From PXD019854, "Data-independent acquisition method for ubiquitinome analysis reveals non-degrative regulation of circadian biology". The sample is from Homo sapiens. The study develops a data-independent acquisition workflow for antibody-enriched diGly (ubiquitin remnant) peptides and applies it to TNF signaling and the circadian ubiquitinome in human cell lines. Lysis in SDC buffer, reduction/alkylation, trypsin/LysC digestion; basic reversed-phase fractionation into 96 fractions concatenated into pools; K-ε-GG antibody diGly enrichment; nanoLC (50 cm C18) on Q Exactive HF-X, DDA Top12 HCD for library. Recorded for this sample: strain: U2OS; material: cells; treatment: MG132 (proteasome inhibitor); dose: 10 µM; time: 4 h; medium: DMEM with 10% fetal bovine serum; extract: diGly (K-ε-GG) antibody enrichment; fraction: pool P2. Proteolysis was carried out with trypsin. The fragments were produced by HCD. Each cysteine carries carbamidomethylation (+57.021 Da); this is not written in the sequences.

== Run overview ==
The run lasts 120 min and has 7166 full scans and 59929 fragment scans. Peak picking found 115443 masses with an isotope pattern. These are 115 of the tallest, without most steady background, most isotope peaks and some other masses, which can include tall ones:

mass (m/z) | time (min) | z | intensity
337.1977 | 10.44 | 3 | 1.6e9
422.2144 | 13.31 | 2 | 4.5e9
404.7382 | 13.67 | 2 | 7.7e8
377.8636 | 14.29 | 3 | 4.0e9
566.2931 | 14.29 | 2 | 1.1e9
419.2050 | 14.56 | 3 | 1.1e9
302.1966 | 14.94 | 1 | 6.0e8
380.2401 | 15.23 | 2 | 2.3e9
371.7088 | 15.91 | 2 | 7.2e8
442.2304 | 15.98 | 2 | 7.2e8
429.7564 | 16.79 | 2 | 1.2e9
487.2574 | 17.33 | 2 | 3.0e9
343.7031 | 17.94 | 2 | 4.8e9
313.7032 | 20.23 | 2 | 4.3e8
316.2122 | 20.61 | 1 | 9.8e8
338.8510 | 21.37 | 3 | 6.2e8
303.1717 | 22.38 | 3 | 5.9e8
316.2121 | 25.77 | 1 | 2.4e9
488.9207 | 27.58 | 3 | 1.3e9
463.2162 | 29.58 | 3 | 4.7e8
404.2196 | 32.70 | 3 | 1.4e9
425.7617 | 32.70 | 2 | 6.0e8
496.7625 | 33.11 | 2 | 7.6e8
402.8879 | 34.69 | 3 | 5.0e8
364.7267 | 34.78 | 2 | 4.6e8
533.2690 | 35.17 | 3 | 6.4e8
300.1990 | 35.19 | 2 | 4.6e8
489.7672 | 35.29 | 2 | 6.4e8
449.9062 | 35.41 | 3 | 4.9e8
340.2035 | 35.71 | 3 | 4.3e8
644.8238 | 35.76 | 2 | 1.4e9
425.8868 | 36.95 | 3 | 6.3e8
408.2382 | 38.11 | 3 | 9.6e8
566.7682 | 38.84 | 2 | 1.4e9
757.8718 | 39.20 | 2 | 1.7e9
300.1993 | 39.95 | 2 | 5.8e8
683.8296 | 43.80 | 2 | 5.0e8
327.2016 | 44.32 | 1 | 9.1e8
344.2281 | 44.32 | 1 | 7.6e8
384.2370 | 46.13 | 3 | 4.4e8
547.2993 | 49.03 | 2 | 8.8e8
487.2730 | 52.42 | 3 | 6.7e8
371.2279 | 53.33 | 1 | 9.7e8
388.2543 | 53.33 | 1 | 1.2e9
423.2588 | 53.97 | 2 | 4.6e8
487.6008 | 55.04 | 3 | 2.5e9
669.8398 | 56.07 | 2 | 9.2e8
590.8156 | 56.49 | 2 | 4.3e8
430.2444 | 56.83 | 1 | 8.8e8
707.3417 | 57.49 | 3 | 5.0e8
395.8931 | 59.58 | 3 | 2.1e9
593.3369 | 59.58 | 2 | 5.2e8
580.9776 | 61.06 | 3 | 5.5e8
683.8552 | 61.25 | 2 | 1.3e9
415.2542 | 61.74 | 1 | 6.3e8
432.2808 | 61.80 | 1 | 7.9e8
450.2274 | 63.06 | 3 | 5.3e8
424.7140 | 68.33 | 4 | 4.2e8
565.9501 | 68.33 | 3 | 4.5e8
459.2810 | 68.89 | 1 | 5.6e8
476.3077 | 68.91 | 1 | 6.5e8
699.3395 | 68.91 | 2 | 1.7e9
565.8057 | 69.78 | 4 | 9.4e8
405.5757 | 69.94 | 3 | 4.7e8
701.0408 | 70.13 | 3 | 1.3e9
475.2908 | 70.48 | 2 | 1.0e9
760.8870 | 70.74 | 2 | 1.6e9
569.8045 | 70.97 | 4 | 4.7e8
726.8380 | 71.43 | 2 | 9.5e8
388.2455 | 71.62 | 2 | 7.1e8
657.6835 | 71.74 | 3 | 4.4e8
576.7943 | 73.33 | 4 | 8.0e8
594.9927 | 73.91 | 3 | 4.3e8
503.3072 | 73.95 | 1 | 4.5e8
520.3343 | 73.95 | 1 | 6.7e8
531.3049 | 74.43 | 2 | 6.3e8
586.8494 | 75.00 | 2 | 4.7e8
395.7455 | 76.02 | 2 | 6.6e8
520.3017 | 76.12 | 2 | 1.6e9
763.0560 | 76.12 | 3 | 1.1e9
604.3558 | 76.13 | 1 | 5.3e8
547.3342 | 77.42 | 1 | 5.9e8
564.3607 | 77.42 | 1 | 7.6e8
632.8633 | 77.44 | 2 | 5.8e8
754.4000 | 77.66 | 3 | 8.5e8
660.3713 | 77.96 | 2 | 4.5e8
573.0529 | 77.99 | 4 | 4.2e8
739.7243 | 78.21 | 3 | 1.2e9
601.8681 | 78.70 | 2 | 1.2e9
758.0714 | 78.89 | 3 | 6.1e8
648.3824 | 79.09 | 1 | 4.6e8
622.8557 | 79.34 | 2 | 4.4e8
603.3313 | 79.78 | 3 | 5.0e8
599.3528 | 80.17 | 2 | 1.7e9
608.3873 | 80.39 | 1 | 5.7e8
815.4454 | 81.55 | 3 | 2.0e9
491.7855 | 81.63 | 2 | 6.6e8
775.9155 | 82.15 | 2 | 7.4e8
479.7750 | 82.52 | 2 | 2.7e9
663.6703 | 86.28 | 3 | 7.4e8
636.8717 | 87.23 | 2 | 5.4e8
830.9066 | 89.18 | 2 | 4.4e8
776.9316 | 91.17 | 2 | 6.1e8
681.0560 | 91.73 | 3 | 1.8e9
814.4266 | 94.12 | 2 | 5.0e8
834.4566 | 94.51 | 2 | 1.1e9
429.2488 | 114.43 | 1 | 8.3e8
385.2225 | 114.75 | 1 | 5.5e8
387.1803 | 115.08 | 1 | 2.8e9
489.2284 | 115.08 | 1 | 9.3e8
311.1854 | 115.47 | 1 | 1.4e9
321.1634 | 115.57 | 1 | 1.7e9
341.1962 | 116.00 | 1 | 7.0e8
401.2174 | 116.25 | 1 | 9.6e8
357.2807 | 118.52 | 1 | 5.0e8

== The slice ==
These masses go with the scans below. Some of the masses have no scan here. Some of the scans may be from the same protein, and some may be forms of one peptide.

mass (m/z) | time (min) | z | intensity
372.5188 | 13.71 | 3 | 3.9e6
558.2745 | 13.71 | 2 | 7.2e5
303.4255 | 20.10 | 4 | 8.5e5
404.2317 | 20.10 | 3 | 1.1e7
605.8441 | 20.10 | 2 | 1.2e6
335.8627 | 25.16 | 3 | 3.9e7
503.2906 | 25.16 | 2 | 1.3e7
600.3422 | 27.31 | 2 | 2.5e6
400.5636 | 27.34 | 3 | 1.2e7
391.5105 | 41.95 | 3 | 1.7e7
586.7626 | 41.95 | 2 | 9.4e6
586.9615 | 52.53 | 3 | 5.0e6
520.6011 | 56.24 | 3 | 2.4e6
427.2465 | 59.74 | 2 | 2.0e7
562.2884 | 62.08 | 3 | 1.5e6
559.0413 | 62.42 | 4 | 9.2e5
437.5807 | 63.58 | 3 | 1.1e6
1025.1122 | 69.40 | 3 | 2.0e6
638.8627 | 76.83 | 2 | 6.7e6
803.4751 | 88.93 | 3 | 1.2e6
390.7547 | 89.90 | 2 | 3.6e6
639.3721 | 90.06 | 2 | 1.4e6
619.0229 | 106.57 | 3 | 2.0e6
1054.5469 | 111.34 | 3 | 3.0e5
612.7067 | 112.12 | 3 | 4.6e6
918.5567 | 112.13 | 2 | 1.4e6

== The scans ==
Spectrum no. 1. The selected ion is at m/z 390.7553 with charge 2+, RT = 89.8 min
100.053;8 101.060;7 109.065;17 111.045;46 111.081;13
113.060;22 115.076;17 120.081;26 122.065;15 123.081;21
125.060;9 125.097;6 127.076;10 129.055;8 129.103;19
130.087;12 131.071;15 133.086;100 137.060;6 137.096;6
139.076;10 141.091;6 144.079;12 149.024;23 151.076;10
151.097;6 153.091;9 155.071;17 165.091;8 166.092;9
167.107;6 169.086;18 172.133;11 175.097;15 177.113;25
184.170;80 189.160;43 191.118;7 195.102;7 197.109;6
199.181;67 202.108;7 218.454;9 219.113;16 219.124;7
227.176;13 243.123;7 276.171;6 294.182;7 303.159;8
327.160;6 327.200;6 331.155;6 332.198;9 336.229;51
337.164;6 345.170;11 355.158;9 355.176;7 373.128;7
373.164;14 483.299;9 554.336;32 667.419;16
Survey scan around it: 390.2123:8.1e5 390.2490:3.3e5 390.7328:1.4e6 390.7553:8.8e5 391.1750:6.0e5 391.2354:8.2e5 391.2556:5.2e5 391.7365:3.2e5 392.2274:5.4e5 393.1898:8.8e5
Hits: no peptide assigned

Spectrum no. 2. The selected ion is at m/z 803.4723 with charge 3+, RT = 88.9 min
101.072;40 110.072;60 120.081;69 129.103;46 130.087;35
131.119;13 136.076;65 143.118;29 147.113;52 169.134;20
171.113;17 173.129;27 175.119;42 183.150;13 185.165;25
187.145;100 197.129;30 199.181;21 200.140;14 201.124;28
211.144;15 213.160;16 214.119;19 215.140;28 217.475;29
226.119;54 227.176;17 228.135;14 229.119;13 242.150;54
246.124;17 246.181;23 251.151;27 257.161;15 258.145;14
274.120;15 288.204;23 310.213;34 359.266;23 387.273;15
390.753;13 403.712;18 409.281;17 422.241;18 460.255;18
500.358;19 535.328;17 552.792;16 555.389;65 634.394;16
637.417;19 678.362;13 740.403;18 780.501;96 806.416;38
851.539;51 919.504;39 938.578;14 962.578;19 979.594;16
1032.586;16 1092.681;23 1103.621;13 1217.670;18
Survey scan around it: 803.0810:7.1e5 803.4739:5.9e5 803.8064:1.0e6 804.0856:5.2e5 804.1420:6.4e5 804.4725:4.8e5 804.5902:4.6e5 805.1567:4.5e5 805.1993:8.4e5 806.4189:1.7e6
Hits:
1. LHQGELQLLAGGVLQAPQPVLVK (confidence 99%)
Assignments:
101.07 Q immonium
110.07 H immonium
129.10 y1-H2O
130.09 y1-NH3
147.11 y1
214.12 int GGV
242.15 int LAG
246.18 y2
251.15 b2
310.21 int PVL
359.27 y3
390.75 y7++
403.71 b7++
409.28 int PVLV
422.24 int PQPV
460.26 b8++
535.33 int PQPVL
555.39 y5
634.39 int PQPVLV
678.36 b6
780.50 y7
806.42 b7
851.54 y8
919.50 b8
962.58 y9-NH3
979.59 y9
1032.59 b9
1092.68 y10
1103.62 b10
1217.67 b12

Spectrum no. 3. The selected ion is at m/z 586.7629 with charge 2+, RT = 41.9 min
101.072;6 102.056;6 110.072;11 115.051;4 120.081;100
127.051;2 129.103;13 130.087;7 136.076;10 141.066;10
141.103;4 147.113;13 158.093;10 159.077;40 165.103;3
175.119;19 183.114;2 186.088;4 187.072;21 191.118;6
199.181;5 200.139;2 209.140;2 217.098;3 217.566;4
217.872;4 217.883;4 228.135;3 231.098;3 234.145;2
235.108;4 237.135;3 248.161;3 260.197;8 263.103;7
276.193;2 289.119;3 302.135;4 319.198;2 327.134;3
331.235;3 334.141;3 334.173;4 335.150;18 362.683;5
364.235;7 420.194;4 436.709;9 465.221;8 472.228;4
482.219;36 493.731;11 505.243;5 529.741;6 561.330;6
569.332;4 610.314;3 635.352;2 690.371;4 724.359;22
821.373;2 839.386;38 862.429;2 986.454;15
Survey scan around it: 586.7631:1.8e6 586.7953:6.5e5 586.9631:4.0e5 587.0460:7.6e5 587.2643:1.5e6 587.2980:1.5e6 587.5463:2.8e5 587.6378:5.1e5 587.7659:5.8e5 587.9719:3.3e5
Hits:
1. DAFDK(gg)FCR (confidence 99%)
Assignments:
120.08 F immonium
158.09 y1-NH3
159.08 a2
175.12 y1
187.07 b2
235.11 int FD-CO
263.10 int FD
334.14 b3
335.15 y2
362.68 y4++
420.19 y5++
482.22 y3
493.73 y6++
505.24 int FDK(gg)
724.36 y4
821.37 y5-H2O
839.39 y5
986.45 y6

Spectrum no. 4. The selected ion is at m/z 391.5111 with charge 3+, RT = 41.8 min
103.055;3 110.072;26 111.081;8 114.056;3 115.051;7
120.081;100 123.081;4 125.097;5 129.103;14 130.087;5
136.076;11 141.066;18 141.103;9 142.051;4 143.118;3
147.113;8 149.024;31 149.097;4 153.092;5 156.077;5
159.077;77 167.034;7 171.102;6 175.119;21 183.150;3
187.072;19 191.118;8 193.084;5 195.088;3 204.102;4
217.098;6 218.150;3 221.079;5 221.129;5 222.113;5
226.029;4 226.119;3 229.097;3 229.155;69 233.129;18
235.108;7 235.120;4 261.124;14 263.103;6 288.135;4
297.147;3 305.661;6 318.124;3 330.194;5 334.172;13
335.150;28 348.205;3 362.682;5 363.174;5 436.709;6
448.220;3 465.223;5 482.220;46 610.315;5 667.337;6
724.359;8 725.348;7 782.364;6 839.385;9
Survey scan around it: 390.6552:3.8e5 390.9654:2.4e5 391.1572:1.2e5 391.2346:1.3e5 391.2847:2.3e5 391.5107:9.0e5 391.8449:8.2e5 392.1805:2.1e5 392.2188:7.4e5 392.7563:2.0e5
Same neutral mass as scan 3, at another charge and at about the same time. The peaks in common include scan 3's b2, y1, y2, y3, y4, y4++ and y5.
Hits:
1. DAFDK(gg)FCR (confidence 99%)
Assignments:
120.08 F immonium
159.08 a2
175.12 y1
187.07 b2
235.11 int FD-CO
263.10 int FD
318.12 y2-NH3
335.15 y2
362.68 y4++
482.22 y3
724.36 y4
839.39 y5

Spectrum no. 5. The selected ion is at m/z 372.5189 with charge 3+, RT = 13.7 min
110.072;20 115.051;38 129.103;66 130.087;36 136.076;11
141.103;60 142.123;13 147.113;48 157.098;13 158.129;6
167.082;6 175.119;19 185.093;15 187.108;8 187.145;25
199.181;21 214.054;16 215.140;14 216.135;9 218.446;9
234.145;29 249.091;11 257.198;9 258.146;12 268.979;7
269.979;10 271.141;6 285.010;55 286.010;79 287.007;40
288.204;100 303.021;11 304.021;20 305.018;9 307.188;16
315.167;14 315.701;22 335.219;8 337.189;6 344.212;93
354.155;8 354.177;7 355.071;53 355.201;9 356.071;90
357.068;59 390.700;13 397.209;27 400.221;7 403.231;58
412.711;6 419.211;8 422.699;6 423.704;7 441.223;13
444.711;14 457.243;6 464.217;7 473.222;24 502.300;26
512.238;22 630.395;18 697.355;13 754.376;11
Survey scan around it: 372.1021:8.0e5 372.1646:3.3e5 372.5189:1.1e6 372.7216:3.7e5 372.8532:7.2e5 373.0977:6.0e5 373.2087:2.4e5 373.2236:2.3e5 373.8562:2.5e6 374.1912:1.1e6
Hits:
1. ITM(ox)K(gg)DYSK (confidence 99%)
Assignments:
129.10 y1-H2O
130.09 y1-NH3
136.08 Y immonium
147.11 y1
187.15 a2
215.14 b2
216.14 y2-H2O
234.15 y2
397.21 y3
512.24 y4
754.38 y5

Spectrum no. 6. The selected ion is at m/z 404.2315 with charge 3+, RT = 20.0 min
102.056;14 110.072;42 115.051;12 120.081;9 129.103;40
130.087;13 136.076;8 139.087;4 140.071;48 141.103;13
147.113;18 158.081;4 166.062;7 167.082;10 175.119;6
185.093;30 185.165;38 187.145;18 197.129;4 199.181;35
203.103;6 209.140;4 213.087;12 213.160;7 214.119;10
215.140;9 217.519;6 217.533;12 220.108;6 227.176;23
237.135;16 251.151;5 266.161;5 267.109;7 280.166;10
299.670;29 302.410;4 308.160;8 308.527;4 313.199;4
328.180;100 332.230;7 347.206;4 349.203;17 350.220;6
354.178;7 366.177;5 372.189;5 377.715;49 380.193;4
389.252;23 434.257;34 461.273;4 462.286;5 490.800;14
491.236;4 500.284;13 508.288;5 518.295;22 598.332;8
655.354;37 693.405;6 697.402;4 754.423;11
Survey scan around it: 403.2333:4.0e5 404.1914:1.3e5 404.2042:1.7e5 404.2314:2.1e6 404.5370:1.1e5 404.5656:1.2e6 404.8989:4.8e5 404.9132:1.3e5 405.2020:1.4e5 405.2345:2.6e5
Hits:
1. ETLLVHEK(gg)K (confidence 99%)
Assignments:
102.06 a1
110.07 H immonium
129.10 y1-H2O
130.09 y1-NH3
147.11 y1
185.17 int LV-CO
187.15 int TL-CO
197.13 int TL-H2O
199.18 int LL-CO
203.10 a2
209.14 int VH-CO
213.09 b2-H2O
213.16 int LV
215.14 int TL
227.18 int LL
237.14 int VH
267.11 int HE
328.18 y4++
350.22 int LVH
354.18 int EK(gg)-H2O
366.18 int VHE
372.19 int EK(gg)
377.72 y5++
389.25 y2
434.26 y6++
490.80 y7++
500.28 y3-H2O
518.30 y3
655.35 y4
754.42 y5

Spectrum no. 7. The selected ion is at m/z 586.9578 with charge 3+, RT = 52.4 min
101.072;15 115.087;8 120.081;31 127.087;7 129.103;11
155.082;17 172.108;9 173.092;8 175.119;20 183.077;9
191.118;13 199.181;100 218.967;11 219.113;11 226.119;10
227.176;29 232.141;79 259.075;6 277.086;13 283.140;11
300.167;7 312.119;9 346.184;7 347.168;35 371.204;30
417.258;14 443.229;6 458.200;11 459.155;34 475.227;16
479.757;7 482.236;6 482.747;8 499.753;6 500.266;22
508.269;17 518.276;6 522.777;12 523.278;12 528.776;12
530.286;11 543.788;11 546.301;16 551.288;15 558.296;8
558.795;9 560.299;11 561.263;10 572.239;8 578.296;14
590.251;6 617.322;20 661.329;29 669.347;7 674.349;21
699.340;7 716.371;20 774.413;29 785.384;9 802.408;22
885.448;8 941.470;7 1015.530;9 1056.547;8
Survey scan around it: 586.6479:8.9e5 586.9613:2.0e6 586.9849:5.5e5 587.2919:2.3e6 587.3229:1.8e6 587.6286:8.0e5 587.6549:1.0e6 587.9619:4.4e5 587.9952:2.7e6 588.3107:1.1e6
Hits:
1. EAEM(ox)LIGPQLDEK(gg)R (confidence 90%)
Assignments:
101.07 Q immonium
173.09 a2
175.12 y1
183.08 b2-H2O
283.14 int GPQ
312.12 b3-H2O
417.26 y2
443.23 y6-NH3++
459.16 b4-H2O
500.27 y7++
528.78 y8++
546.30 y3
572.24 b5-H2O
590.25 b5
661.33 y4
774.41 y5
885.45 y6-NH3
1056.55 y8

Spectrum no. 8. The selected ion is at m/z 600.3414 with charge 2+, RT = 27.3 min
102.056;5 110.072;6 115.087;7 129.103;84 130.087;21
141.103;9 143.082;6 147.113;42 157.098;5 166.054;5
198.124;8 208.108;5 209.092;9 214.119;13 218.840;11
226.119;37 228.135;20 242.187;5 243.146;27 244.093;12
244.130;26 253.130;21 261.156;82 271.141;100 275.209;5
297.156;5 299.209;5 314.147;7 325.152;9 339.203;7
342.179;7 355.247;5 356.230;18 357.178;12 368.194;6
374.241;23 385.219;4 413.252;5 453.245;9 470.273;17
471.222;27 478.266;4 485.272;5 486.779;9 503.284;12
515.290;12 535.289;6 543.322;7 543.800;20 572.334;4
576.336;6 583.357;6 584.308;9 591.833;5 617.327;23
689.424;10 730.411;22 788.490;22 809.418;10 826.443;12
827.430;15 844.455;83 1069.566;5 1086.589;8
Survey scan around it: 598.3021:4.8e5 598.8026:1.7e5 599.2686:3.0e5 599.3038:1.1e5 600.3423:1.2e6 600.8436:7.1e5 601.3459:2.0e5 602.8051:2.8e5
Hits:
1. LK(gg)NLNEINK (confidence 99%)
Assignments:
102.06 E immonium
129.10 y1-H2O
130.09 y1-NH3
147.11 y1
228.14 int NL
243.15 y2-H2O
244.09 int NE
244.13 y2-NH3
261.16 y2
339.20 b2-NH3
342.18 int NLN
356.23 b2
357.18 int LNE
374.24 y3
453.25 b3-NH3
470.27 b3
471.22 int NLNE
485.27 y4-H2O
503.28 y4
535.29 y8-NH3++
543.80 y8++
583.36 b4
591.83 prec-NH3++
617.33 y5
730.41 y6
809.42 b6-NH3
826.44 b6
827.43 y7-NH3
844.46 y7
1069.57 y8-NH3
1086.59 y8

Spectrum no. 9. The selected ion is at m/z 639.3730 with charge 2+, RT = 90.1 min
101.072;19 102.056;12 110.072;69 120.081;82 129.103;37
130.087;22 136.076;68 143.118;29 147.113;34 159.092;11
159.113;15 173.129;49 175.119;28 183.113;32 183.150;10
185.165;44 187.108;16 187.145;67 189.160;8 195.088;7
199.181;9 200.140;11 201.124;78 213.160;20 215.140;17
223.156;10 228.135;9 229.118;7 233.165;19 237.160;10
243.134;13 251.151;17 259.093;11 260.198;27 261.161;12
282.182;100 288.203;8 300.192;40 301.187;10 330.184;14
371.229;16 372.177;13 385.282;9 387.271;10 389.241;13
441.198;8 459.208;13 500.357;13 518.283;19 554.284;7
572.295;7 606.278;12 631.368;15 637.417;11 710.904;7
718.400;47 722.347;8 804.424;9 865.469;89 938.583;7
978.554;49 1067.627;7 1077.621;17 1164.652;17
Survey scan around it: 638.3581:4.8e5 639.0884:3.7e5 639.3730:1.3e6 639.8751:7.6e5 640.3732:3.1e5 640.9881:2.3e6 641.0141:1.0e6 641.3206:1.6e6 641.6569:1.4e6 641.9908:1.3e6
Hits:
1. ISVIFSLEELK (confidence 99%)
Assignments:
102.06 E immonium
120.08 F immonium
129.10 y1-H2O
130.09 y1-NH3
147.11 y1
159.11 int SV-CO
173.13 a2
183.11 b2-H2O
185.17 int VI-CO
187.11 int SV
201.12 b2
213.16 int VI
215.14 int LE-CO
233.17 int IF-CO
243.13 int LE
259.09 int EE
260.20 y2
261.16 int IF
282.18 b3-H2O
300.19 b3
371.23 y3-H2O
372.18 int LEE
389.24 y3
459.21 int SLEE
518.28 y4
631.37 y5
718.40 y6
865.47 y7
978.55 y8
1077.62 y9
1164.65 y10

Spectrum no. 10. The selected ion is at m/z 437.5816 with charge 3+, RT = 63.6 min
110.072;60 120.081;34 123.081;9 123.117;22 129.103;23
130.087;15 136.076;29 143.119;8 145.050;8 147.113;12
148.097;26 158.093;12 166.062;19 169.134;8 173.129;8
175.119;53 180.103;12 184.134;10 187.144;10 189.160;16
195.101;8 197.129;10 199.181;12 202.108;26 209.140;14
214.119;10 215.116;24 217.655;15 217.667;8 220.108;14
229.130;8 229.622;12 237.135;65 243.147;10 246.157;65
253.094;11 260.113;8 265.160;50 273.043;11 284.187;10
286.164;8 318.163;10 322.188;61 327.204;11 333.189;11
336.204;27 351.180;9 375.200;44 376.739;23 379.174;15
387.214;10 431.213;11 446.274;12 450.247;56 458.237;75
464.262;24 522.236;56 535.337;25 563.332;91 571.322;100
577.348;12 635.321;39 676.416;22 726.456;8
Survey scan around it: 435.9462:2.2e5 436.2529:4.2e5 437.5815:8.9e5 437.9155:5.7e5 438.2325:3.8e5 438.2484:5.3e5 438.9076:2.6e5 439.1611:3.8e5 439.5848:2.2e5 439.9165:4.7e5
Hits:
1. VHVNLLLM(ox)EAR (confidence 99%)
Assignments:
110.07 H immonium
158.09 y1-NH3
175.12 y1
209.14 a2
214.12 int VN
229.13 y2-NH3
237.14 b2
246.16 y2
286.16 y5-CH4SO++
318.16 y5++
327.20 int VNL
336.20 b3
351.18 int HVN
375.20 y3
450.25 b4
458.24 y4-CH4SO
464.26 int HVNL
522.24 y4
535.34 a5
563.33 b5
571.32 y5-CH4SO
635.32 y5
676.42 b6

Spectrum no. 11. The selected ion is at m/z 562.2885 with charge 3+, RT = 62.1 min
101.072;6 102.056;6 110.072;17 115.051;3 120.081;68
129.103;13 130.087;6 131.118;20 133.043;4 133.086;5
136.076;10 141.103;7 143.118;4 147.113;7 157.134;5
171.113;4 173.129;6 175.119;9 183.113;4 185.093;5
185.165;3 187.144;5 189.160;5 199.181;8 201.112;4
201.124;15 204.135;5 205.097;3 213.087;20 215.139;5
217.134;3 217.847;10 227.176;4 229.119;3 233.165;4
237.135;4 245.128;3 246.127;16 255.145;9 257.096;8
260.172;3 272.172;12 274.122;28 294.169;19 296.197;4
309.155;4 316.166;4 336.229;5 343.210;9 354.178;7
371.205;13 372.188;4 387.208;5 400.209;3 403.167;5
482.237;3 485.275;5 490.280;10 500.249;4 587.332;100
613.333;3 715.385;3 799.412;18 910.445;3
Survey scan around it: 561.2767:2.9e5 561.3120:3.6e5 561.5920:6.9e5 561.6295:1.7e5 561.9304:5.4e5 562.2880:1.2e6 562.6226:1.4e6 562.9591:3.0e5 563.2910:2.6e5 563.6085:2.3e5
Hits:
1. ICLEK(gg)QPDPFAPR (confidence 99%)
Assignments:
101.07 Q immonium
102.06 E immonium
120.08 F immonium
133.04 C(cam) immonium
175.12 y1
185.09 int PD-CO
213.09 int PD
217.13 int PF-CO
245.13 int PF
246.13 a2
255.15 y2-NH3
272.17 y2
274.12 b2
294.17 y5++
316.17 int PFA
343.21 y3
354.18 int EK(gg)-H2O
371.21 int K(gg)Q
372.19 int EK(gg)
387.21 b3
400.21 y7++
403.17 int CLE
482.24 int EK(gg)Q-H2O
485.28 int LEK(gg)
490.28 y4
500.25 int EK(gg)Q
587.33 y5
613.33 int LEK(gg)Q
799.41 y7
910.45 y8-NH3

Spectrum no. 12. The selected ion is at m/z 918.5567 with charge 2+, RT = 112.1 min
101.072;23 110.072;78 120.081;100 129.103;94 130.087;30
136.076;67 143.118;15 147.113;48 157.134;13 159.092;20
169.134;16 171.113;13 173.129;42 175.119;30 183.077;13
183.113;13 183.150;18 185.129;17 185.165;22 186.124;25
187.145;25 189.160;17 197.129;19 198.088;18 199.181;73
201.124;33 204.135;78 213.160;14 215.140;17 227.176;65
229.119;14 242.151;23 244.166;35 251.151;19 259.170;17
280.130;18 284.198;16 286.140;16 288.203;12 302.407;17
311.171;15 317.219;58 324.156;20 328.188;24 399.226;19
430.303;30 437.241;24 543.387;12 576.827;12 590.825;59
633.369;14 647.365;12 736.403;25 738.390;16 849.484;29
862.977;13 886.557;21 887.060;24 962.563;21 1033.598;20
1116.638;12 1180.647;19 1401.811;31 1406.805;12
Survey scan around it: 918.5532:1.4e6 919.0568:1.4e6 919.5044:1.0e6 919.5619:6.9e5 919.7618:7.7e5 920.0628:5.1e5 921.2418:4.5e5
Hits:
1. ILGDLSHLLAM(ox)ILLLGK (confidence 99%)
Assignments:
110.07 H immonium
129.10 y1-H2O
130.09 y1-NH3
147.11 y1
186.12 y2-H2O
199.18 a2
204.14 y2
227.18 b2
284.20 b3
286.14 int LGD
317.22 y3
399.23 b4
430.30 y4
543.39 y5
590.83 b11++
647.37 b12++
736.40 b7
849.48 b8
886.56 prec-CH4SO++
887.06 prec-CH4SO++ 13C
962.56 b9
1033.60 b10
1116.64 b11-CH4SO
1180.65 b11
1406.81 b13

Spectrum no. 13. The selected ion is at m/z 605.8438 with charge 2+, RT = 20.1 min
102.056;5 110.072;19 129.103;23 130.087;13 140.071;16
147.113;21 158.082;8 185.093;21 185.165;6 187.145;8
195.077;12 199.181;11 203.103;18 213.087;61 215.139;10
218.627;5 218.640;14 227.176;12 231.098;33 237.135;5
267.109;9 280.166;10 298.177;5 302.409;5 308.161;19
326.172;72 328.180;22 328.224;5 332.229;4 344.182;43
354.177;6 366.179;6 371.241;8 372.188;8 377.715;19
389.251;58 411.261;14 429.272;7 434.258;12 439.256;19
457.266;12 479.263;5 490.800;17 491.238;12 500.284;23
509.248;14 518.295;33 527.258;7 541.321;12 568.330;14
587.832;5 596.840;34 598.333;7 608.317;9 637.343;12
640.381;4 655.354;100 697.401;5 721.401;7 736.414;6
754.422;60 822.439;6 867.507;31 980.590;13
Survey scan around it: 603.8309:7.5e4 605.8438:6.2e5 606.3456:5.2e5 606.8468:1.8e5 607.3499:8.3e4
The same neutral mass as scan 6, in a different charge state and at about the same time. Recurring here: scan 6's y2, y3, y4, y4++, y5, y5++, y6++ and y7++.
Hits:
1. ETLLVHEK(gg)K (confidence 99%)
Assignments:
102.06 a1
110.07 H immonium
129.10 y1-H2O
130.09 y1-NH3
147.11 y1
187.15 int TL-CO
199.18 int LL-CO
203.10 a2
213.09 b2-H2O
215.14 int TL
227.18 int LL
231.10 b2
237.14 int VH
267.11 int HE
326.17 b3-H2O
328.18 y4++
328.22 int TLL
344.18 b3
354.18 int EK(gg)-H2O
366.18 int VHE
371.24 y2-H2O
372.19 int EK(gg)
377.72 y5++
389.25 y2
429.27 a4
434.26 y6++
439.26 b4-H2O
457.27 b4
479.26 int LVHE
490.80 y7++
491.24 int HEK(gg)-H2O
500.28 y3-H2O
509.25 int HEK(gg)
518.30 y3
541.32 y8++
596.84 prec-H2O++
608.32 int VHEK(gg)
637.34 y4-H2O
655.35 y4
736.41 y5-H2O
754.42 y5
822.44 b7
867.51 y6
980.59 y7

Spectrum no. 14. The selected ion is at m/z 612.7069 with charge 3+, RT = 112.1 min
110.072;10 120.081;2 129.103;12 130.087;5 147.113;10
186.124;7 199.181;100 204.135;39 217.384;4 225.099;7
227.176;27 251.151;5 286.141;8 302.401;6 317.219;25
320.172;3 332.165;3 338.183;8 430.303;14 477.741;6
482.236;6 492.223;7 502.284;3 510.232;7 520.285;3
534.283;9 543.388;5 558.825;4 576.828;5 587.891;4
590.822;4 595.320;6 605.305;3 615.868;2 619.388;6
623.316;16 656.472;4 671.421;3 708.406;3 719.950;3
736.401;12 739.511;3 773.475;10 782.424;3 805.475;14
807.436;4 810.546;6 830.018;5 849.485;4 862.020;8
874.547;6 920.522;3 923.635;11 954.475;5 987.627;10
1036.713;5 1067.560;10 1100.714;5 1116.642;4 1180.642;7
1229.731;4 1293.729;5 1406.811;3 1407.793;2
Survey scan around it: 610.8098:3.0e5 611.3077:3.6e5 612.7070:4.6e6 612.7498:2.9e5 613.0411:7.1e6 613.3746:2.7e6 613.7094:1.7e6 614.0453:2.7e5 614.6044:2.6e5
Same neutral mass as scan 12, in a different charge state and at about the same time. The peaks in common include that scan's b11, b11++, b13, y1, y2, y3, y4 and y5.
Hits:
1. ILGDLSHLLAM(ox)ILLLGK (confidence 99%)
Assignments:
110.07 H immonium
129.10 y1-H2O
130.09 y1-NH3
147.11 y1
186.12 y2-H2O
199.18 a2
204.14 y2
225.10 int SH
227.18 b2
251.15 int HL
286.14 int LGD
317.22 y3
320.17 int LSH-H2O
332.17 int LAM(ox)
338.18 int LSH
430.30 y4
543.39 y5
590.82 b11++
619.39 y11++
656.47 y6
708.41 a7
736.40 b7
739.51 y7-CH4SO
773.48 y15-CH4SO++
805.48 y15++
810.55 y8-CH4SO
830.02 y16-CH4SO++
849.49 b8
862.02 y16++
874.55 y8
923.64 y9-CH4SO
987.63 y9
1036.71 y10-CH4SO
1100.71 y10
1116.64 b11-CH4SO
1180.64 b11
1229.73 b12-CH4SO
1293.73 b12
1406.81 b13

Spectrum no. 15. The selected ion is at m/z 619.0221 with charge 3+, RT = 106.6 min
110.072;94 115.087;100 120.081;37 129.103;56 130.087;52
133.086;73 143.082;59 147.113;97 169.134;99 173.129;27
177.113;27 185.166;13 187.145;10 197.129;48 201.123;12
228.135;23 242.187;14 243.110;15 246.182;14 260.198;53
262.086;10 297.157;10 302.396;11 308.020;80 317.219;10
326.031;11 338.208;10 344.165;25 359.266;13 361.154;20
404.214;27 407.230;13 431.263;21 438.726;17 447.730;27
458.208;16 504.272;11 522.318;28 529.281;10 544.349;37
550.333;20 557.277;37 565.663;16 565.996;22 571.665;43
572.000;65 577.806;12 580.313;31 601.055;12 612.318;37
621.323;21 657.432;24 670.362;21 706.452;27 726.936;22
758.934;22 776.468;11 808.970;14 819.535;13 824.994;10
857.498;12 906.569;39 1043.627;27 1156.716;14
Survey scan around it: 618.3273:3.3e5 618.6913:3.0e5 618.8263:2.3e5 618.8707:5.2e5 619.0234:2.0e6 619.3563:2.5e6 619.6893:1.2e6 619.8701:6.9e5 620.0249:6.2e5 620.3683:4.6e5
Hits:
1. AAPVM(ox)NVIHSIFSLVLK (confidence 99%)
Assignments:
110.07 H immonium
115.09 a2
120.08 F immonium
129.10 y1-H2O
130.09 y1-NH3
143.08 b2
147.11 y1
242.19 y2-H2O
260.20 y2
344.17 int PVM(ox)
359.27 y3
361.15 int VM(ox)N
458.21 int PVM(ox)N
522.32 y9++
557.28 int PVM(ox)NV
571.67 y15+++
572.00 y15+++ 13C
670.36 int PVM(ox)NVI
706.45 y6
726.94 y13-CH4SO++
758.93 y13++
819.54 y7
906.57 y8
1043.63 y9
1156.72 y10

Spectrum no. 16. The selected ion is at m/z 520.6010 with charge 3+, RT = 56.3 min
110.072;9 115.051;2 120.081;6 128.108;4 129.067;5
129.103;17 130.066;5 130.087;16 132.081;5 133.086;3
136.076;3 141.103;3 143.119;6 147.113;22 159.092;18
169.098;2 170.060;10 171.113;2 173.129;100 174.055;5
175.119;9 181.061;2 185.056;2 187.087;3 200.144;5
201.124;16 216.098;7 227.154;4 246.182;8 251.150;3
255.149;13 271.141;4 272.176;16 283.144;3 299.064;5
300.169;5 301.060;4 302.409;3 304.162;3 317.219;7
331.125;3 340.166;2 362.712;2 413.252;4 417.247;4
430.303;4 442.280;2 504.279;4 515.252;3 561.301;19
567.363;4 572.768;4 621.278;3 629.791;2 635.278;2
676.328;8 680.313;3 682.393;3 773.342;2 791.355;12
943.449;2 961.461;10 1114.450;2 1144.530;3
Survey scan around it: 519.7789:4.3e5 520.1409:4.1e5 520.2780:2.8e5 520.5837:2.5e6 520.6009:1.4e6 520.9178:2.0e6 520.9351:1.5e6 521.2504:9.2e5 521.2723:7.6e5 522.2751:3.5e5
Hits:
1. WLGK(gg)GIDDGSLER (confidence 99%)
Assignments:
159.09 W immonium
175.12 y1
272.18 a2
300.17 b2
304.16 y2
413.25 int LGK(gg)
417.25 y3
504.28 y4
561.30 y5
676.33 y6
773.34 y7-H2O
791.36 y7
943.45 y9-H2O
961.46 y9

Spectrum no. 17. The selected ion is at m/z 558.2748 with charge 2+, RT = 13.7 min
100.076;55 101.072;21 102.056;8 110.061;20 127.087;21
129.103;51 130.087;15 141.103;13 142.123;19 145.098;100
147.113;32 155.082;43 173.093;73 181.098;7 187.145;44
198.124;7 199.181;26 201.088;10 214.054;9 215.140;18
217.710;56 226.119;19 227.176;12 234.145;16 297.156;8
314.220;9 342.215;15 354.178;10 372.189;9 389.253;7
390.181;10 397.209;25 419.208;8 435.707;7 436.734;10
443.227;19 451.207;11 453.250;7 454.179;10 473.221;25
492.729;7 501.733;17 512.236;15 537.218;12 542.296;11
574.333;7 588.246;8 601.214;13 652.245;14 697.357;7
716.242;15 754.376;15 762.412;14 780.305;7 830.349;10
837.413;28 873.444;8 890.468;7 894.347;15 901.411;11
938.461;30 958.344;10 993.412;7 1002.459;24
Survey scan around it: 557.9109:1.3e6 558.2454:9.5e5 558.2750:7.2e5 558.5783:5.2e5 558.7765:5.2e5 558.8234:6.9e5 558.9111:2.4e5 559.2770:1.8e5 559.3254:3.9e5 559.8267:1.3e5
The same neutral mass as scan 5, at another charge and at about the same time. Shared peaks include that scan's b2, y1, y2, y3, y4 and y5.
Hits:
1. ITM(ox)K(gg)DYSK (confidence 99%)
Assignments:
129.10 y1-H2O
130.09 y1-NH3
147.11 y1
187.15 a2
215.14 b2
234.15 y2
397.21 y3
419.21 y6-CH4SO++
451.21 y6++
492.73 y7-H2O++
501.73 y7++
512.24 y4
754.38 y5
837.41 y6-CH4SO
901.41 y6
938.46 y7-CH4SO
1002.46 y7

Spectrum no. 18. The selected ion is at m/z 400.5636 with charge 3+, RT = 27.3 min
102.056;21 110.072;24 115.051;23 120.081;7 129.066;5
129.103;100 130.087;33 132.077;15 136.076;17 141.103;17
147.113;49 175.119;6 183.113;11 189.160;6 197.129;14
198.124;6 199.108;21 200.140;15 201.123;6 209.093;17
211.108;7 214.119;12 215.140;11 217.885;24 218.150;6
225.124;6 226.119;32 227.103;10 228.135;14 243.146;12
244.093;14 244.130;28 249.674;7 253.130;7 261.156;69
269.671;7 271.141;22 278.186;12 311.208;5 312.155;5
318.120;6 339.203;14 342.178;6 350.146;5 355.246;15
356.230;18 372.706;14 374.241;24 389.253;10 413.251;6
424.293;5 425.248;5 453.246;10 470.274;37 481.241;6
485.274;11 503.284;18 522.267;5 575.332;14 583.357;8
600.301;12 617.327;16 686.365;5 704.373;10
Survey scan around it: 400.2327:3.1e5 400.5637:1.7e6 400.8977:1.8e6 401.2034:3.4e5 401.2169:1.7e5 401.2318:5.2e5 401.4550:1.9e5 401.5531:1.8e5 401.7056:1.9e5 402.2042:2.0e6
Same neutral mass as scan 8, in a different charge state and at about the same time. Recurring here: scan 8's b2, b3, b4, y1, y2, y3, y4 and y5.
Hits:
1. LK(gg)NLNEINK (confidence 99%)
Assignments:
102.06 E immonium
129.10 y1-H2O
130.09 y1-NH3
147.11 y1
243.15 y2-H2O
244.13 y2-NH3
261.16 y2
339.20 b2-NH3
342.18 int NLN
356.23 b2
374.24 y3
453.25 b3-NH3
470.27 b3
485.27 y4-H2O
503.28 y4
583.36 b4
600.30 y5-NH3
617.33 y5

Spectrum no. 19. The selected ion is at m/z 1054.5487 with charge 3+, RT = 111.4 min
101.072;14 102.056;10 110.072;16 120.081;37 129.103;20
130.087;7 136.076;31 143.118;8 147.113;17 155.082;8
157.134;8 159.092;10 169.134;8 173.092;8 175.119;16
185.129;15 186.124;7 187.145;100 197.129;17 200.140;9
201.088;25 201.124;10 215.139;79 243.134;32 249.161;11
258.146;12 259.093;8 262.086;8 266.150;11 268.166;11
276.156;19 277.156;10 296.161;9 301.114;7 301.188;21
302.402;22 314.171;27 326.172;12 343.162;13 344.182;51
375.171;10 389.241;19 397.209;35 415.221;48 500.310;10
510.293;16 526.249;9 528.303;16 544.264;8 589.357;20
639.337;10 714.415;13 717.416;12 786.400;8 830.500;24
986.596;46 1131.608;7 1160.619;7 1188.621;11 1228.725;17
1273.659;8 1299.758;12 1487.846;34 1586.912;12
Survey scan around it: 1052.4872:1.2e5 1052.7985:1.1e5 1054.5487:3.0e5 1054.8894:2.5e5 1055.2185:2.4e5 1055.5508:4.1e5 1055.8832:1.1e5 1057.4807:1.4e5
Hits:
1. TLEALEEGGGELNDFVSTAK(gg)GVLQSLIEK (confidence 99%)
Assignments:
101.07 Q immonium
102.06 E immonium
120.08 F immonium
129.10 y1-H2O
130.09 y1-NH3
147.11 y1
155.08 int TA-H2O
157.13 int AL-CO
173.09 int TA
185.13 int AL
187.15 a2
197.13 b2-H2O
201.09 int EA
201.12 int SL
215.14 b2
243.13 int LE
258.15 y2-H2O
259.09 int EE
276.16 y2
296.16 int LEA-H2O
301.11 int EGGG
314.17 int LEA
326.17 b3-H2O
343.16 int LND
344.18 b3
389.24 y3
397.21 b4-H2O
415.22 b4
500.31 a5
510.29 b5-H2O
528.30 b5
589.36 y5
639.34 b6-H2O
717.42 y6
830.50 y7
986.60 y9
1131.61 y20++
1188.62 y22++
1228.73 y10
1299.76 y11
1487.85 y13
1586.91 y14

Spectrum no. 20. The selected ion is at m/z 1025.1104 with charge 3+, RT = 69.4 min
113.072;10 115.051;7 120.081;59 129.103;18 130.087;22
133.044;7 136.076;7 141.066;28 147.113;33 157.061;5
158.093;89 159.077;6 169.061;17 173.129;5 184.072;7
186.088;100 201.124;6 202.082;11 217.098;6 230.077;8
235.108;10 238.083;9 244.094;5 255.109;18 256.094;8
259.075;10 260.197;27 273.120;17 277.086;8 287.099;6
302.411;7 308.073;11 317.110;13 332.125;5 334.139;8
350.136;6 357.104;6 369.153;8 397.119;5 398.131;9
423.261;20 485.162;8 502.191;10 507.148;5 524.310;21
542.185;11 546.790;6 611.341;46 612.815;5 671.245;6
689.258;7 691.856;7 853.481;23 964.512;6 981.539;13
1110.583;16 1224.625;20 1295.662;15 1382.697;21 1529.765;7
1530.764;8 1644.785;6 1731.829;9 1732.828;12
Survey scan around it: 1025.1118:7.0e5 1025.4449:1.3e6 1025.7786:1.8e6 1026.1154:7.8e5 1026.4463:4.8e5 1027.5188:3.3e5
Hits:
1. NASNDGFEM(ox)CSLSDFSANEQK(gg)STYLK (confidence 99%)
Assignments:
120.08 F immonium
129.10 y1-H2O
130.09 y1-NH3
133.04 C(cam) immonium
136.08 Y immonium
141.07 int AS-H2O
147.11 y1
158.09 a2
159.08 int AS
169.06 b2-NH3
173.13 int SL-CO
184.07 int SN-H2O
186.09 b2
201.12 int SL
202.08 int SN
217.10 int FS-H2O
230.08 int ND
235.11 int FS
244.09 int NE
255.11 b3-H2O
256.09 b3-NH3
259.08 int EM(ox)-H2O
260.20 y2
273.12 b3
277.09 int EM(ox)
287.10 int NDG
308.07 int M(ox)C
317.11 int SND
332.13 int SDF-H2O
334.14 int GFE
350.14 int SDF
369.15 b4-H2O
423.26 y3
485.16 b5-NH3
502.19 b5
524.31 y4
542.19 b6-NH3
546.79 y8-H2O++
611.34 y5
612.82 y9++
689.26 b7-NH3
691.86 y11++
853.48 y6
964.51 y7-NH3
981.54 y7
1110.58 y8
1224.63 y9
1295.66 y10
1382.70 y11
1529.77 y12
1530.76 y12 13C
1644.79 y13
1731.83 y14
1732.83 y14 13C

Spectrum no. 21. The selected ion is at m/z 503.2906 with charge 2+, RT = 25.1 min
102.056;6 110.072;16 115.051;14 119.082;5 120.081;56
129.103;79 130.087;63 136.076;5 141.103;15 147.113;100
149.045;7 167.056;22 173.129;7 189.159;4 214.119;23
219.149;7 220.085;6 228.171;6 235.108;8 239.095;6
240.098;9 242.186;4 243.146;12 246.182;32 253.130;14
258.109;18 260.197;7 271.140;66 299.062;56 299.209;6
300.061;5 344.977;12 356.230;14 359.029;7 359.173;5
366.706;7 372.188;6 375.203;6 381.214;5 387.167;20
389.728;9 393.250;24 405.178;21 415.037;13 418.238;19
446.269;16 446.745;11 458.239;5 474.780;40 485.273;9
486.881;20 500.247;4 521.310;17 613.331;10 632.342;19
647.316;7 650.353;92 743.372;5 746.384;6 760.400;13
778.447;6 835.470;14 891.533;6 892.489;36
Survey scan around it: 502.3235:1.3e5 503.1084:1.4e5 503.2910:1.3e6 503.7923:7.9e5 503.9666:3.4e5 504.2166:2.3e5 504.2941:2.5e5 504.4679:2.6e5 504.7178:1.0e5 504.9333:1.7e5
Hits:
1. LK(gg)EQFVK (confidence 99%)
Assignments:
102.06 E immonium
120.08 F immonium
129.10 y1-H2O
130.09 y1-NH3
147.11 y1
228.17 y2-H2O
240.10 int EQ-H2O
246.18 y2
258.11 int EQ
356.23 b2
372.19 b5-NH3++
375.20 int QFV
387.17 int EQF-H2O
393.25 y3
405.18 int EQF
446.75 y6++
485.27 b3
500.25 int K(gg)EQ
521.31 y4
613.33 b4
632.34 y5-H2O
647.32 int K(gg)EQF
650.35 y5
743.37 b5-NH3
760.40 b5
892.49 y6

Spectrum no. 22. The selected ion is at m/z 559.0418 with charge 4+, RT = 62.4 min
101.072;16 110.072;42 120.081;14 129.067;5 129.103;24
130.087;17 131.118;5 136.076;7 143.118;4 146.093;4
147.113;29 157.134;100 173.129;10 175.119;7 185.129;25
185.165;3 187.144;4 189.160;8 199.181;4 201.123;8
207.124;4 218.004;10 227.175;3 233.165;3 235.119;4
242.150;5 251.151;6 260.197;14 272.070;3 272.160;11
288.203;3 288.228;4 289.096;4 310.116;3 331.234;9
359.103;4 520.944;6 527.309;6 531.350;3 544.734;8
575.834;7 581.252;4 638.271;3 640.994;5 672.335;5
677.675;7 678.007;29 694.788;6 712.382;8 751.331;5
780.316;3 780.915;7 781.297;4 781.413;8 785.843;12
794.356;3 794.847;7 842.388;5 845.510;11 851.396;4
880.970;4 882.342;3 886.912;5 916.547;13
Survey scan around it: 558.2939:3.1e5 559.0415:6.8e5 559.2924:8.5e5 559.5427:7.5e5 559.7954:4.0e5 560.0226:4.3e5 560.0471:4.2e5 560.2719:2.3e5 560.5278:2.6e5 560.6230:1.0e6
Hits:
1. ALQCSLHGDTPHASNLSLALK (confidence 99%)
Assignments:
101.07 Q immonium
110.07 H immonium
129.10 y1-H2O
130.09 y1-NH3
147.11 y1
157.13 a2
173.13 int SL-CO
185.13 b2
201.12 int SL
207.12 int PH-CO
235.12 int PH
242.15 int LQ
251.15 int LH
260.20 y2
272.16 int SLA
289.10 int QC
310.12 int HGD
331.23 y3
520.94 y15+++
527.31 y10++
531.35 y5
575.83 y11++
640.99 y18+++
712.38 y14++
780.92 y15++
781.41 y15++ 13C
845.51 y8
880.97 y17++
886.91 b17-NH3++
916.55 y9

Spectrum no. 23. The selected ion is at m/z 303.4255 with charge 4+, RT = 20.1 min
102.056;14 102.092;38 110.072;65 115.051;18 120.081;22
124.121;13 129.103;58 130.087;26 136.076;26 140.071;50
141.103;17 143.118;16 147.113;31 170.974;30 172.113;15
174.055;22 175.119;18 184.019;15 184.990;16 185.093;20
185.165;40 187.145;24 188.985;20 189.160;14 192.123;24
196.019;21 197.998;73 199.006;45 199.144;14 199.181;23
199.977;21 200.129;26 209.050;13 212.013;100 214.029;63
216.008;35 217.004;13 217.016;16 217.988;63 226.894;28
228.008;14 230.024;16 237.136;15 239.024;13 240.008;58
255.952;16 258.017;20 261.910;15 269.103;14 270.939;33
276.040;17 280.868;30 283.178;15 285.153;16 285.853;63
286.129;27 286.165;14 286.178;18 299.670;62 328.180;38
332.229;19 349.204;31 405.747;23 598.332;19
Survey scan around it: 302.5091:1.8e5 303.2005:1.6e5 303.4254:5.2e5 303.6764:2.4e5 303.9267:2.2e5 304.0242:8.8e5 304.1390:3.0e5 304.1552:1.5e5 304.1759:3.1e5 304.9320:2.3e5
Hits:
1. ETLLVHEK(gg)K (confidence 85%)
Assignments:
102.06 a1
110.07 H immonium
129.10 y1-H2O
130.09 y1-NH3
147.11 y1
328.18 y4++

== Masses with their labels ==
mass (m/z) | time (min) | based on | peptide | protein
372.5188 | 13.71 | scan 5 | ITM(ox)K(gg)DYSK | KIF24
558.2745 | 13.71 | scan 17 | ITM(ox)K(gg)DYSK | KIF24
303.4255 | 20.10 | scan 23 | ETLLVHEK(gg)K | KIF24
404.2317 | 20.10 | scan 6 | ETLLVHEK(gg)K | KIF24
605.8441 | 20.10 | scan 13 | ETLLVHEK(gg)K | KIF24
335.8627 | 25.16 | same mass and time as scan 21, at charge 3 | LK(gg)EQFVK | TUBGCP6
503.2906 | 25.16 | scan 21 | LK(gg)EQFVK | TUBGCP6
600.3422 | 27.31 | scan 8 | LK(gg)NLNEINK | SESN3
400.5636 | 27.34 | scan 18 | LK(gg)NLNEINK | SESN3
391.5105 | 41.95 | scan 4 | DAFDK(gg)FCR | TUBGCP6
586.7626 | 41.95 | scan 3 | DAFDK(gg)FCR | TUBGCP6
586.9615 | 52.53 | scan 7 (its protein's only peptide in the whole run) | EAEM(ox)LIGPQLDEK(gg)R | SSC4D (rests on one peptide)
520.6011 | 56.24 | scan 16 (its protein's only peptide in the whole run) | WLGK(gg)GIDDGSLER | DENND5B (rests on one peptide)
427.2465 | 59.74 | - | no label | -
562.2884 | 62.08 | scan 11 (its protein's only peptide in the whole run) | ICLEK(gg)QPDPFAPR | LYST (rests on one peptide)
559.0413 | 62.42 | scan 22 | ALQCSLHGDTPHASNLSLALK | TUBGCP6
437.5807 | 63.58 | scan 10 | VHVNLLLM(ox)EAR | SESN3
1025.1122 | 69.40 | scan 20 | NASNDGFEM(ox)CSLSDFSANEQK(gg)STYLK | KIF24
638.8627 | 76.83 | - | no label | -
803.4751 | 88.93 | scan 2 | LHQGELQLLAGGVLQAPQPVLVK | TUBGCP6
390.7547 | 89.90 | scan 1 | no label | -
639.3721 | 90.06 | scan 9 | ISVIFSLEELK | TUBGCP6
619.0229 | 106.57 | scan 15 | AAPVM(ox)NVIHSIFSLVLK | TUBGCP6
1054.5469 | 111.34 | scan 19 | TLEALEEGGGELNDFVSTAK(gg)GVLQSLIEK | SBNO1
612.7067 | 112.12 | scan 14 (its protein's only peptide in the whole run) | ILGDLSHLLAM(ox)ILLLGK | KDELR3 (rests on one peptide)
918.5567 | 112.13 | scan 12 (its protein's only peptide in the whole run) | ILGDLSHLLAM(ox)ILLLGK | KDELR3 (rests on one peptide)

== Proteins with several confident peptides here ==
- Scans 2, 3, 4, 9, 15, 21 and 22: 6 peptides of Gamma-tubulin complex component 6 (TUBGCP6, Q96RT7). These scans cover residues 318-348, 624-634, 709-715, 1565-1585 and 1730-1746 of its 1819 residues.
- Scans 5, 6, 13, 17, 20 and 23: 3 peptides of Kinesin-like protein KIF24 (KIF24, Q5T7B8). These scans cover residues 35-42, 110-135 and 252-260 of its 1368 residues.
- Scans 8, 10 and 18: 2 peptides of Sestrin-3 (SESN3, P58005). These scans cover residues 152-160 and 465-475 of its 492 residues.